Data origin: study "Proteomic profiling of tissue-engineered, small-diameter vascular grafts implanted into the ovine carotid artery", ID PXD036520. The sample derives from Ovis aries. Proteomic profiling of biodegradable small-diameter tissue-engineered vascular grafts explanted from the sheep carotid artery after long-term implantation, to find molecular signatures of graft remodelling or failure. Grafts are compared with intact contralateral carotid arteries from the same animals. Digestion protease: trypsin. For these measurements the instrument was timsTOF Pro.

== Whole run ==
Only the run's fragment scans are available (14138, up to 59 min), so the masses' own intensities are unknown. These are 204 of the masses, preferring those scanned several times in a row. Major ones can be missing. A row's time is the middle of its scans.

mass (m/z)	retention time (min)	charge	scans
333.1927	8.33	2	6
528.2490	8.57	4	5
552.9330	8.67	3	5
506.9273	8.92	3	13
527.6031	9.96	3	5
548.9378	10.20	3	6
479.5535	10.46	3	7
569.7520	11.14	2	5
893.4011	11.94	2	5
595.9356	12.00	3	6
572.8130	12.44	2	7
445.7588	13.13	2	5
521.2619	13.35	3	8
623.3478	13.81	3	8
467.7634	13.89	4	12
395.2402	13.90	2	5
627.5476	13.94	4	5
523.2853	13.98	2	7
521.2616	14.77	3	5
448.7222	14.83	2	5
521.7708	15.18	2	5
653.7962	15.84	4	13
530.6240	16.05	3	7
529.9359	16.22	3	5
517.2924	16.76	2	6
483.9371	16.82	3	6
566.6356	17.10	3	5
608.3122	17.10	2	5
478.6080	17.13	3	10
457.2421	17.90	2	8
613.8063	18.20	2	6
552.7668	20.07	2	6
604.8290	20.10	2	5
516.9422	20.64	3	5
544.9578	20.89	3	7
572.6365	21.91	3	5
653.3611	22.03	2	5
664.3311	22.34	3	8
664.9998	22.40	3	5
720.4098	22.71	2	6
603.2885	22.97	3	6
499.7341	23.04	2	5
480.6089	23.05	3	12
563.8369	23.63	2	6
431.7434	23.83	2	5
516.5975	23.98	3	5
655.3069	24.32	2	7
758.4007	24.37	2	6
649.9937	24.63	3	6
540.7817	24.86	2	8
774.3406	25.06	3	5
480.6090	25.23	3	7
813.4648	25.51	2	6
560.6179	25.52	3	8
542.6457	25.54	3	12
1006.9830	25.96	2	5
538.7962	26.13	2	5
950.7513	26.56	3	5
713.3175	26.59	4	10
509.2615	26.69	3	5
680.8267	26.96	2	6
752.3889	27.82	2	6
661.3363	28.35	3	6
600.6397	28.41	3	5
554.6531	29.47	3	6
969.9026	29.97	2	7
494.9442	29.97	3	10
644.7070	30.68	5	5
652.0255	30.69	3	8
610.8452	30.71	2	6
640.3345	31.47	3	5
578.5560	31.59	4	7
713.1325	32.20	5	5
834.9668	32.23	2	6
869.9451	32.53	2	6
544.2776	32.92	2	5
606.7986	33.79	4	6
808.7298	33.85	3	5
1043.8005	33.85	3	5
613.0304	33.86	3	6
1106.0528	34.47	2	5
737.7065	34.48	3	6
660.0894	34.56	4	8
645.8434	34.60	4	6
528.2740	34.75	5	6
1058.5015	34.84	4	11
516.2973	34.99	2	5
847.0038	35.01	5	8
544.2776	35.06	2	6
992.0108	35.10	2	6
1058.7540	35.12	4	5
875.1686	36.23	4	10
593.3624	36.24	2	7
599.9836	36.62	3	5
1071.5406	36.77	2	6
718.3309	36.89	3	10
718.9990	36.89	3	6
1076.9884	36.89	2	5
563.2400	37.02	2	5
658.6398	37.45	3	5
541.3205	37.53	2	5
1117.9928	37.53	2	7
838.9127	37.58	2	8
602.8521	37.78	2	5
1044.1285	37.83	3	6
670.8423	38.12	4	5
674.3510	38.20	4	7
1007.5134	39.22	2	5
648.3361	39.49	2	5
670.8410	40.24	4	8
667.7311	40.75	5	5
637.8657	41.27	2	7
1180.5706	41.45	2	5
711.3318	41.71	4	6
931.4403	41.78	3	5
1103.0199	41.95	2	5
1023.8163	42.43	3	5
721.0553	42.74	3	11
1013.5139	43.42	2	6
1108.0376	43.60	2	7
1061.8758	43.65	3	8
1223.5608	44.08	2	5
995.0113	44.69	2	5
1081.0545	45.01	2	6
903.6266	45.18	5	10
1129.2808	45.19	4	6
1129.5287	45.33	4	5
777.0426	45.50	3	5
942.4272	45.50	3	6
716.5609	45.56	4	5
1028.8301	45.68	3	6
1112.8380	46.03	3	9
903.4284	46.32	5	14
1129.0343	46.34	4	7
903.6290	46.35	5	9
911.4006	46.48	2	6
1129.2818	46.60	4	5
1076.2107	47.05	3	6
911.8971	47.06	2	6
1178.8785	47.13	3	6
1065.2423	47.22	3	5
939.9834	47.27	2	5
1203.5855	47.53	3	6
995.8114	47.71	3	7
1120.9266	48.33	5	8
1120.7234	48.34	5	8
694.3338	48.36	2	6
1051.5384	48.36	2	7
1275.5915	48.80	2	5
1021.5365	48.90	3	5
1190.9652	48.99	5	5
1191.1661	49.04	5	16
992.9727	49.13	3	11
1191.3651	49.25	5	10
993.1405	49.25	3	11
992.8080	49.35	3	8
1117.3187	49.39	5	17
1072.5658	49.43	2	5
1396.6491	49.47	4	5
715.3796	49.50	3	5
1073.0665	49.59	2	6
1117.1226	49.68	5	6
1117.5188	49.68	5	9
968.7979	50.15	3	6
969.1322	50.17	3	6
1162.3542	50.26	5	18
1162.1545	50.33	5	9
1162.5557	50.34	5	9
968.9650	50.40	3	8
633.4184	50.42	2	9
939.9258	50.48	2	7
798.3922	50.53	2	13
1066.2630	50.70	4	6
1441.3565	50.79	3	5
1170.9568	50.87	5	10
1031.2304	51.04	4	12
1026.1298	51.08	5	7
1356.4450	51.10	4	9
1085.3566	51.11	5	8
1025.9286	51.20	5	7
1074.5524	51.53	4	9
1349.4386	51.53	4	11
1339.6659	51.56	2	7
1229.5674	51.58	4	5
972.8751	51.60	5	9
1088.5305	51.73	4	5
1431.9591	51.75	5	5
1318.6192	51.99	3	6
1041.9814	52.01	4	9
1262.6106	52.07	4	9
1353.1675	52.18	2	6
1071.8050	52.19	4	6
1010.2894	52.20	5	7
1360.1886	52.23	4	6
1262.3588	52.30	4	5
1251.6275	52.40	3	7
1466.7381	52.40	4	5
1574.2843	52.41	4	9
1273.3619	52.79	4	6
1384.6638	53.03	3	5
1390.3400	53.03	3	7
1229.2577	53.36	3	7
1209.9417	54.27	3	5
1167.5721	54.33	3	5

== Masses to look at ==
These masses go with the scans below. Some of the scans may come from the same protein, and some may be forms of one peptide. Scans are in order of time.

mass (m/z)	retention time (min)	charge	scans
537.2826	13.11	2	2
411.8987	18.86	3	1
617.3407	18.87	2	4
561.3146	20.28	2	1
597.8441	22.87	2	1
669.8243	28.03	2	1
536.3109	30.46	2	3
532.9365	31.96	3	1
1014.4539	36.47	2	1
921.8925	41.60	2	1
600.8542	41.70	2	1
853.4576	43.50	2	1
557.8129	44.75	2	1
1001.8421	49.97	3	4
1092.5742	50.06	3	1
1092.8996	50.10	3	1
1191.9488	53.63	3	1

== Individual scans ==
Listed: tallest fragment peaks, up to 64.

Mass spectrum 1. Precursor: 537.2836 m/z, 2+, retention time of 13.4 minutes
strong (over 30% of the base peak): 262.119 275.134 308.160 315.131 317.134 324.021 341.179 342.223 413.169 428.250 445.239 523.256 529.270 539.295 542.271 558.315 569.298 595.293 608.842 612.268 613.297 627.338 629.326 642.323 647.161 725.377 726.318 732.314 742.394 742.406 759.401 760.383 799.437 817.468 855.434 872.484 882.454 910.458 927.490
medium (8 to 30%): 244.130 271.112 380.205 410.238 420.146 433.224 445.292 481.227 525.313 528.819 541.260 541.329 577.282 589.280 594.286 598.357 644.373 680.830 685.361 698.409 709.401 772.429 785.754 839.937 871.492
Interpretation: SNLDKALGQQ
Assignment confidence: confident, 99%
What each peak is:
275.134	y2
315.131	y3-NH3
380.205	y7++
413.169	b4-NH3
428.250	internal LDKA
445.239	y4
541.260	b5-NH3
627.338	y6-NH3
629.326	b6
644.373	y6
725.377	b7-NH3
742.406	b7
759.401	y7
799.437	b8
872.484	y8
910.458	b9-NH3
927.490	b9

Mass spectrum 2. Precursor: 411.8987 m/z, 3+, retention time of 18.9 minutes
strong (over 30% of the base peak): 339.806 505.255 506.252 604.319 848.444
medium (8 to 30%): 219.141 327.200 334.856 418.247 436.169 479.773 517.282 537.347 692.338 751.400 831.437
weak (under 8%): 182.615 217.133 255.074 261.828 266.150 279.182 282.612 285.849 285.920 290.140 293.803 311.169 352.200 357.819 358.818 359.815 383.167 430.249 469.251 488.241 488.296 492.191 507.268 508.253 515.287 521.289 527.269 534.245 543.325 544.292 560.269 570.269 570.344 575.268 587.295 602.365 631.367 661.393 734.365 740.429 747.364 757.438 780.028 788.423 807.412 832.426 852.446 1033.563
Interpretation: LSGKPFVGC[Carbamidomethyl]LR
Assignment confidence: confident, 98%
What each peak is:
505.255	y4
517.282	y9++
521.289	b10-H2O++
587.295	y5-NH3
604.319	y5
734.365	y6-NH3
751.400	y6
848.444	y7
1033.563	y9

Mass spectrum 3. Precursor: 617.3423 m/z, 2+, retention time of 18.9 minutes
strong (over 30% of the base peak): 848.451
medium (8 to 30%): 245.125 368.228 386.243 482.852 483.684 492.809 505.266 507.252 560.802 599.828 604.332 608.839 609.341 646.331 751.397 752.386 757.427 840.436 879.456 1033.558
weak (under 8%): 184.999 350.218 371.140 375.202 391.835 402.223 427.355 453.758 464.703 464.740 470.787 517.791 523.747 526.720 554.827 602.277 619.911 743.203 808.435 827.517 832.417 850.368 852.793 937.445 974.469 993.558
The same neutral mass as scan 2, at another charge and at about the same time. Shared peaks include that scan's y5, y6, y7 and y9.
Interpretation: LSGKPFVGC[Carbamidomethyl]LR
Assignment confidence: confident, 99%
What each peak is:
368.228	b4-H2O
386.243	b4
464.740	b9-H2O++
560.802	y10++
604.332	y5
608.839	precursor-NH3++
609.341	precursor-NH3++ M+1
751.397	y6
848.451	y7
1033.558	y9

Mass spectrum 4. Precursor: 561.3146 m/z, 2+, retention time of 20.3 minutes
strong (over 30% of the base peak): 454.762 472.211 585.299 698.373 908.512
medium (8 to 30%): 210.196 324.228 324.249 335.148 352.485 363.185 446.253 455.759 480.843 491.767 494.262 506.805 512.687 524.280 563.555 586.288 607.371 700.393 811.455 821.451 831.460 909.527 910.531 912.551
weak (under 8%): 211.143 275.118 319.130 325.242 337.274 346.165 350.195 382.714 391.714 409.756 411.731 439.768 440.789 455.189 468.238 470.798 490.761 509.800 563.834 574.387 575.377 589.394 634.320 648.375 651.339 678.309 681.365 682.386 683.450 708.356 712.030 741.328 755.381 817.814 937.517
Interpretation: NVPLLIHC[Carbamidomethyl]R
Assignment confidence: confident, 99%
What each peak is:
211.143	internal PL
324.228	internal PLL
335.148	y2
446.253	y7-NH3++
454.762	y7++
455.189	y3-NH3
472.211	y3
585.299	y4
698.373	y5
811.455	y6
908.512	y7

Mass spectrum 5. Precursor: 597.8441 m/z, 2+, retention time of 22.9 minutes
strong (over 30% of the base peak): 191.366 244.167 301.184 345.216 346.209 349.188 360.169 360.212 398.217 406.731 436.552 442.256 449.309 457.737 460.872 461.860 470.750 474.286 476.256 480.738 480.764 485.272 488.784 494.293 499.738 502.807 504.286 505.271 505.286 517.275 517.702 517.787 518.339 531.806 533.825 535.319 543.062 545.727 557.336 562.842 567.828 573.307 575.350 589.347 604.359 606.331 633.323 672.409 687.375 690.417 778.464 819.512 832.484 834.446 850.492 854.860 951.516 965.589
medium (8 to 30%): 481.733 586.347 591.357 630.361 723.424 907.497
Interpretation: AGTFKVVFTPK
Assignment confidence: confident, 98%
What each peak is:
244.167	y2
345.216	y3
474.286	y8-H2O++
505.271	b5
533.825	y9++
586.347	b6-H2O
589.347	precursor-NH3++
591.357	y5
604.359	b6
672.409	y6-H2O
690.417	y6
832.484	b8-H2O
850.492	b8
951.516	b9
965.589	y8

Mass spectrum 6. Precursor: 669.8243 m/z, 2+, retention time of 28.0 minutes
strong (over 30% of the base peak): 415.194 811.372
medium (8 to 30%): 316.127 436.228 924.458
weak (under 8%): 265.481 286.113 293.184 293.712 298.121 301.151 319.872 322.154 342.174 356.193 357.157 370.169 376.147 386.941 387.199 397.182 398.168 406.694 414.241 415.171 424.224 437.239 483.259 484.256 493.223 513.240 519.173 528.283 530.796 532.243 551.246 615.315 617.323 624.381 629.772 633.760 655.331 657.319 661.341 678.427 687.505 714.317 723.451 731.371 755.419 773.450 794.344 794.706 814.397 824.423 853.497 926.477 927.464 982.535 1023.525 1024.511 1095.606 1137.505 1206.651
Interpretation: NSNVIPYDFNR
Assignment confidence: confident, 99%
What each peak is:
301.151	internal SNV
316.127	b3
387.199	a4
397.182	b4-H2O
398.168	b4-NH3
415.194	b4
436.228	y3
528.283	b5
551.246	y4
714.317	y5
794.344	y6-NH3
811.372	y6
924.458	y7
1023.525	y8

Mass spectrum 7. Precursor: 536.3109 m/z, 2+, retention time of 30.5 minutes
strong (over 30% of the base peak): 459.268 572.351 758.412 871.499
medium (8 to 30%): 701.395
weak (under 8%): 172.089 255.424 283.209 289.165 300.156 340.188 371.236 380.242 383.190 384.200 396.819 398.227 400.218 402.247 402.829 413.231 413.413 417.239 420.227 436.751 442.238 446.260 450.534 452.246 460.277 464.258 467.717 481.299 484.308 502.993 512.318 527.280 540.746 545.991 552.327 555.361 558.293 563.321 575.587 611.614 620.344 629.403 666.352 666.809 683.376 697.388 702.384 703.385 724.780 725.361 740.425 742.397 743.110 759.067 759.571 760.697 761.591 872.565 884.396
Interpretation: TVLGELGINR
Assignment confidence: confident, 99%
What each peak is:
289.165	y2
300.156	internal LGE
402.247	y3
442.238	y4-NH3
459.268	y4
572.351	y5
683.376	y6-H2O
701.395	y6
758.412	y7
871.499	y8

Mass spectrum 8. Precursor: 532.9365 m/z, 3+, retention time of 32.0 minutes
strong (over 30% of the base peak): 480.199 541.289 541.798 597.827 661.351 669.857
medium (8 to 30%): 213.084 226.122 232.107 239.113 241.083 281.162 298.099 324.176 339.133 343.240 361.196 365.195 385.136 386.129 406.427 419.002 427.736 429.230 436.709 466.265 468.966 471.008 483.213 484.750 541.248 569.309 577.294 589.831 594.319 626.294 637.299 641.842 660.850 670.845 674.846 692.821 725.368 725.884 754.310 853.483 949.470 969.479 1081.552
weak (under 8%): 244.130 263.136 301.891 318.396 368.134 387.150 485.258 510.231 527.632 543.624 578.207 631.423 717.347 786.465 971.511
Interpretation: EEGSLLDKMQGYVK
Assignment confidence: confident, 99%
What each peak is:
241.083	b2-H2O
244.130	internal DK
263.136	internal YV
298.099	b3-H2O
385.136	b4-H2O
429.230	internal SLLD
466.265	y4
484.750	y8++
541.289	y9++
577.294	y5-NH3
594.319	y5
597.827	y10++
660.850	y12-H2O++
661.351	y12-NH3++
669.857	y12++
717.347	b13-NH3++
725.368	y6
1081.552	y9

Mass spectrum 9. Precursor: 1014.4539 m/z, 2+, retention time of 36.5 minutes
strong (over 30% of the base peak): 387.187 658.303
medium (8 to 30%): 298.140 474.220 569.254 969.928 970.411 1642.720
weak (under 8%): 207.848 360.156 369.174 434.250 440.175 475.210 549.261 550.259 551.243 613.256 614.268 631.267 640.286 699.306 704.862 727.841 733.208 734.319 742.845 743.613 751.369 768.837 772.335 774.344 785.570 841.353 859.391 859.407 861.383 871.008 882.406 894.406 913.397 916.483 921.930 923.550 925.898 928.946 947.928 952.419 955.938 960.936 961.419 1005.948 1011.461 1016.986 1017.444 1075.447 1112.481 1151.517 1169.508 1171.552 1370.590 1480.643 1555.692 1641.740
Interpretation: GKFTDFWESASNPSSPEAA
Assignment confidence: confident, 99%
What each peak is:
298.140	internal PEA
369.174	y4-H2O
387.187	y4
474.220	y5
549.261	b5
569.254	internal PSSPEA
640.286	y7-H2O
658.303	y7
734.319	b13++
768.837	b14-H2O++
772.335	y8
841.353	y9-H2O
859.391	y9
861.383	b16-NH3++
882.406	b7
913.397	y10-NH3
925.898	b17-NH3++
960.936	b18-H2O++
961.419	b18-NH3++
969.928	b18++
1005.948	precursor-NH3++
1011.461	b8
1017.444	y11
1151.517	b10-H2O
1169.508	b10
1370.590	b12
1641.740	b15

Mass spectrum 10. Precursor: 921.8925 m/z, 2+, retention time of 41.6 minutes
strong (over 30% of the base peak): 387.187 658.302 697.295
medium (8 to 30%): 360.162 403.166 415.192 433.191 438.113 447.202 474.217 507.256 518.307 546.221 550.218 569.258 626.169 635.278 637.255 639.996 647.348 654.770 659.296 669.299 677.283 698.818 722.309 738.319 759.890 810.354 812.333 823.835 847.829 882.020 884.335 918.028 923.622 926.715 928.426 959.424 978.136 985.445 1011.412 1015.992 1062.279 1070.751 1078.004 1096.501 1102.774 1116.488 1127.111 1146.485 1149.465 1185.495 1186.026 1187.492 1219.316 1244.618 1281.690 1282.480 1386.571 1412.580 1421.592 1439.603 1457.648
Against scan 9, this peptide measures about 185.12 Da lighter. Recurring here: scan 9's y4, y5 and y7. Moved by the same mass: that scan's b7 to 697.295 (b5 here).
Interpretation: FTDFWESASNPSSPEAA
Assignment confidence: fairly confident, 90%
What each peak is:
387.187	y4
474.217	y5
569.258	internal PSSPEA
658.302	y7
669.299	a5
697.295	b5
1146.485	y12

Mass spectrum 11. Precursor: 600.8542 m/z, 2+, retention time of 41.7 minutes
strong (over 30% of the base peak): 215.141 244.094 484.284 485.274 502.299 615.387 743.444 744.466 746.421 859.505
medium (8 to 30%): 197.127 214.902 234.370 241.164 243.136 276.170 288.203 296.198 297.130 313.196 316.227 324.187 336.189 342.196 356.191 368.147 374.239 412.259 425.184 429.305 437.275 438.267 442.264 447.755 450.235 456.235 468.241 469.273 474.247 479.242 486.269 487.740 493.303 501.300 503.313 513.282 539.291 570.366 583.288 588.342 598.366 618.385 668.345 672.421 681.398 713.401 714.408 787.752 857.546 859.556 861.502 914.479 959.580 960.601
Interpretation: ELVLMIQNLK
Assignment confidence: confident, 99%
What each peak is:
215.141	a2
243.136	b2
324.187	b3-H2O
342.196	b3
356.191	internal IQN
374.239	y3
437.275	b4-H2O
469.273	internal IQNL
484.284	y4-H2O
485.274	y4-NH3
502.299	y4
598.366	y5-NH3
615.387	y5
681.398	b6-H2O
746.421	y6
859.505	y7

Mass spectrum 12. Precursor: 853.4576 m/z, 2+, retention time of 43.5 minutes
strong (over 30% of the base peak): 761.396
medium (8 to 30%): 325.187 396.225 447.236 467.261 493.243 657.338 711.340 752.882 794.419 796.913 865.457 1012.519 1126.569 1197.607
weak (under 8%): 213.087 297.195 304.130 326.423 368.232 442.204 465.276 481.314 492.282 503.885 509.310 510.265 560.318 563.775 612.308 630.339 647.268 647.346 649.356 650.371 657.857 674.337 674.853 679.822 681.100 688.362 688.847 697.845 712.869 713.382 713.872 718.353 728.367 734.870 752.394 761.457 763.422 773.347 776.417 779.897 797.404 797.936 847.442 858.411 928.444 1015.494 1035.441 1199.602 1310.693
Interpretation: IAPNLANFAFSIYHK
Assignment confidence: confident, 99%
What each peak is:
325.187	internal PNL
368.232	a4
396.225	b4
447.236	y3
481.314	a5
492.282	b5-NH3
509.310	b5
510.265	internal PNLAN
560.318	y4
647.346	y5
657.338	internal PNLANF
712.869	y12++
752.394	y13-H2O++
752.882	y13-NH3++
761.396	y13++
776.417	y6-H2O
794.419	y6
796.913	y14++
847.442	y7-H2O
865.457	y7
1012.519	y8
1126.569	y9
1197.607	y10
1310.693	y11

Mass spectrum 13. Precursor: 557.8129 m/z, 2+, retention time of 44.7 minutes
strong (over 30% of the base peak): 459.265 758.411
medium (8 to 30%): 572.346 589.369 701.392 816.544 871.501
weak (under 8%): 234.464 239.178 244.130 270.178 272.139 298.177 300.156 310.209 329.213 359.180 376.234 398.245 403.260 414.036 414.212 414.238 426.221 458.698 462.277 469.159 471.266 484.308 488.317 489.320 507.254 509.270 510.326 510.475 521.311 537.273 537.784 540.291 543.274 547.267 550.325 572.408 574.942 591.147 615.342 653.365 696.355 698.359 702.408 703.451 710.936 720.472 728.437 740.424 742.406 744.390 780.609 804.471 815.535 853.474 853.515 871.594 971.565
Compared with scan 7, the neutral mass is about 43.00 Da heavier. The peaks in common include scan 7's y4, y5, y6, y7 and y8.
Interpretation: [Carbamyl]-TVLGELGINR
Assignment confidence: fairly confident, 85%
Close rivals: anything else [doubtful, 15%]
What each peak is:
244.130	b2
270.178	internal VLG
272.139	y2-NH3
300.156	internal LGE
329.213	a3
414.238	b4
459.265	y4
543.274	b5
572.346	y5
701.392	y6
758.411	y7
853.474	y8-H2O
871.501	y8

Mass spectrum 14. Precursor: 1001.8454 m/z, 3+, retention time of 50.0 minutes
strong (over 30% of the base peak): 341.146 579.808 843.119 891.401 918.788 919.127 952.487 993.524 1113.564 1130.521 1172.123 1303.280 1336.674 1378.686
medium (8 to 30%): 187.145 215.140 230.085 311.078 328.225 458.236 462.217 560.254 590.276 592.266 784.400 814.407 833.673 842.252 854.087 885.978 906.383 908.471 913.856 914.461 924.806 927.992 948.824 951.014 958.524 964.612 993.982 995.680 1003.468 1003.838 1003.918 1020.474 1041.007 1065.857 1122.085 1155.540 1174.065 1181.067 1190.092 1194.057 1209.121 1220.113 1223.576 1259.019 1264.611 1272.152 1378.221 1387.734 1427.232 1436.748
Interpretation: TIISSSNENLVQNLKETLQETAQETVN
Assignment confidence: fairly confident, 90%
What each peak is:
187.145	a2
215.140	b2
328.225	b3
462.217	y4
590.276	y5
814.407	b8-H2O
885.978	b16++
891.401	y8
914.461	y16-H2O++
927.992	b17-NH3++
1172.123	b21++
1378.221	b25-NH3++
1427.232	b26-H2O++

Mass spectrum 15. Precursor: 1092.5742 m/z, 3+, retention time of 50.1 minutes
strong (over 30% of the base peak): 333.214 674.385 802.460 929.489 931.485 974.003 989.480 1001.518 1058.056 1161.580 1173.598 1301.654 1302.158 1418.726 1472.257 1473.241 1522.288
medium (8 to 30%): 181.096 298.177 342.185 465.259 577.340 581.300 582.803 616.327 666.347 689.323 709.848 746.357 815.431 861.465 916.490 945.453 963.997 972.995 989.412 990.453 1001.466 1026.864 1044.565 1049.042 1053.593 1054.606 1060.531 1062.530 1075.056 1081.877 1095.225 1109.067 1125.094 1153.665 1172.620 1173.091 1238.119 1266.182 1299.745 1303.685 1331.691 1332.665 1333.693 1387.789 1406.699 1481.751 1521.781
Interpretation: TVLGELGINRVFSN[Deamidated]GADLSGITEEQPLMVSK
Assignment confidence: leaning, 75%
Close rivals: TVLGELGIN[Deamidated]RVFSNGADLSGITEEQPLMVSK [doubtful, 5%]; anything else [doubtful, 20%]
Too few site-determining ions to place the modification firmly.
What each peak is under the best match:
333.214	y3
342.185	internal PLM
577.340	y5
581.300	y10++
666.347	y12++
674.385	y6
802.460	y7
815.431	b16++
929.489	b18++
931.485	y8
945.453	y18++
963.997	b19-H2O++
972.995	b19++
1001.518	b20++
1049.042	b21-H2O++
1053.593	b10
1058.056	b21++
1060.531	y9
1062.530	y20++
1161.580	y10
1173.091	b23++
1173.598	b23++ M+1
1238.119	y23-H2O++
1299.745	b12
1301.654	b25++
1302.158	b25++ M+1
1303.685	y24++
1331.691	y12
1406.699	b27++
1418.726	y13
1472.257	b28++
1473.241	y28-NH3++
1481.751	y28++
1521.781	b29++
1522.288	b29++ M+1

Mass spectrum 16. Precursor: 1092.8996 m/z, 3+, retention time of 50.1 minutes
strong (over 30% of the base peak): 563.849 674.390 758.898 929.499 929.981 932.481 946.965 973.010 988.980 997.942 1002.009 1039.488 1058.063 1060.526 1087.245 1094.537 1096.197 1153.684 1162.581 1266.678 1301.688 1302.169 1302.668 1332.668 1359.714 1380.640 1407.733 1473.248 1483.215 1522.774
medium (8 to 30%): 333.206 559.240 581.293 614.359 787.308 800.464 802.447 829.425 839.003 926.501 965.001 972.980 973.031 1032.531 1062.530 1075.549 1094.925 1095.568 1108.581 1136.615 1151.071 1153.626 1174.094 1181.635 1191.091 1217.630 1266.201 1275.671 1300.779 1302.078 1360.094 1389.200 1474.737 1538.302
Interpretation: TVLGELGINRVFSN[Deamidated]GADLSGITEEQPLMVSK as its M+1 isotope
Assignment confidence: leaning, 70%
Close rivals: TVLGELGINRVFSNGADLSGITEEQ[Deamidated]PLMVSK as its M+1 isotope [doubtful, 10%]; TVLGELGIN[Deamidated]RVFSNGADLSGITEEQPLMVSK as its M+1 isotope [doubtful, 5%]; anything else [doubtful, 15%]
What each peak is under the best match:
581.293	y10++
674.390	y6
802.447	y7
929.499	b18++
973.010	b19++
988.980	y19++
1058.063	b21++
1060.526	y9
1062.530	y20++
1108.581	b22++
1473.248	y28-NH3++
1538.302	y29++

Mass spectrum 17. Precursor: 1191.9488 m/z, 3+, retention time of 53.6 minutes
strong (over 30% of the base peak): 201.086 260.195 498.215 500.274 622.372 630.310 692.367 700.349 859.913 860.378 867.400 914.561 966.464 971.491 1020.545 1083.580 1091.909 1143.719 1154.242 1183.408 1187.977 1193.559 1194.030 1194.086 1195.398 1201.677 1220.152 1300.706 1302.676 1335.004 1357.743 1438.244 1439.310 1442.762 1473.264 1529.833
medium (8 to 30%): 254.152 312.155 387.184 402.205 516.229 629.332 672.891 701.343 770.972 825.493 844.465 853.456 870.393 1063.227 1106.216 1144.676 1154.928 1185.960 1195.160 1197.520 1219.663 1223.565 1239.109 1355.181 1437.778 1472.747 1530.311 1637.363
Interpretation: [Carbamyl]-ASVSELAC[Carbamidomethyl]IYSALILHDDEVTVTEDKINALIK
Assignment confidence: doubtful, 30%
Close rivals: anything else [leaning, 70%]
What each peak is:
260.195	y2
622.372	y11++
630.310	b6
672.891	y12++
701.343	b7
844.465	y15++
914.561	y8
1083.580	y19++
1091.909	y29+++
1144.676	y10
1185.960	precursor-H2O+++
1300.706	y23++
1472.747	y26++
1637.363	y29++

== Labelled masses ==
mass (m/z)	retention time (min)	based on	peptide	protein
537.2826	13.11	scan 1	SNLDKALGQQ	Isocitrate dehydrogenase [NADP] (A0A6P3EP92)
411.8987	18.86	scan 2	LSGKPFVGC[Carbamidomethyl]LR	Uncharacterized protein (A0AC11D390)
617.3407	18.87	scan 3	LSGKPFVGC[Carbamidomethyl]LR	Uncharacterized protein (A0AC11D390)
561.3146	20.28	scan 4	NVPLLIHC[Carbamidomethyl]R	PTPRC
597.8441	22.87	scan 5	AGTFKVVFTPK	Isocitrate dehydrogenase [NADP] (A0A6P3EP92)
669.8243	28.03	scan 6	NSNVIPYDFNR	PTPRC
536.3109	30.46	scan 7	TVLGELGINR	Alpha-1-antiproteinase (P12725)
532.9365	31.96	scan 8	EEGSLLDKMQGYVK	APOC3
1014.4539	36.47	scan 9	GKFTDFWESASNPSSPEAA	APOC3
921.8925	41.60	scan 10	FTDFWESASNPSSPEAA	APOC3
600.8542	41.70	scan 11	ELVLMIQNLK	PTPRC
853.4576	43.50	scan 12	IAPNLANFAFSIYHK	Alpha-1-antiproteinase (P12725)
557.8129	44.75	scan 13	[Carbamyl]-TVLGELGINR	Alpha-1-antiproteinase (P12725)
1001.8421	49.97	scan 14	TIISSSNENLVQNLKETLQETAQETVN	Uncharacterized protein (A0AC11D390)
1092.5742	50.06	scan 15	TVLGELGINRVFSN[Deamidated]GADLSGITEEQPLMVSK (uncertain)	Alpha-1-antiproteinase (P12725), if the peptide is right
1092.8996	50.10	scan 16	TVLGELGINRVFSN[Deamidated]GADLSGITEEQPLMVSK as its M+1 isotope (uncertain)	Alpha-1-antiproteinase (P12725)
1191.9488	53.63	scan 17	[Carbamyl]-ASVSELAC[Carbamidomethyl]IYSALILHDDEVTVTEDKINALIK (only a guess)	Uncharacterized protein (A0AC11C8G7), if the peptide is right

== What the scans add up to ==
- Scans 1 and 5: 2 peptides of Isocitrate dehydrogenase [NADP] (JEQ12_007726, A0A6P3EP92). These scans cover residues 189-199 and 443-452 of its 452 residues.
- Scans 2, 3 and 14: 2 peptides of Uncharacterized protein (LOC114117619, A0AC11D390). These scans cover residues 159-169 and 302-328 of its 328 residues.
- Scans 4, 6 and 11: 3 peptides of Protein tyrosine phosphatase receptor type C (PTPRC, A0AC11BPV2). These scans cover residues 881-891, 1045-1054 and 1071-1079 of its 1215 residues.
- Scans 7, 12, 13 and 16: 3 peptides of Alpha-1-antiproteinase (P12725). These scans cover residues 48-62 and 323-353 of its 416 residues. Scan 15 may belong here too.
- Scans 8, 9 and 10: 3 peptides of Apolipoprotein C3 (APOC3, A0AC11CNP8). These scans cover residues 48-61 and 103-121 of its 121 residues.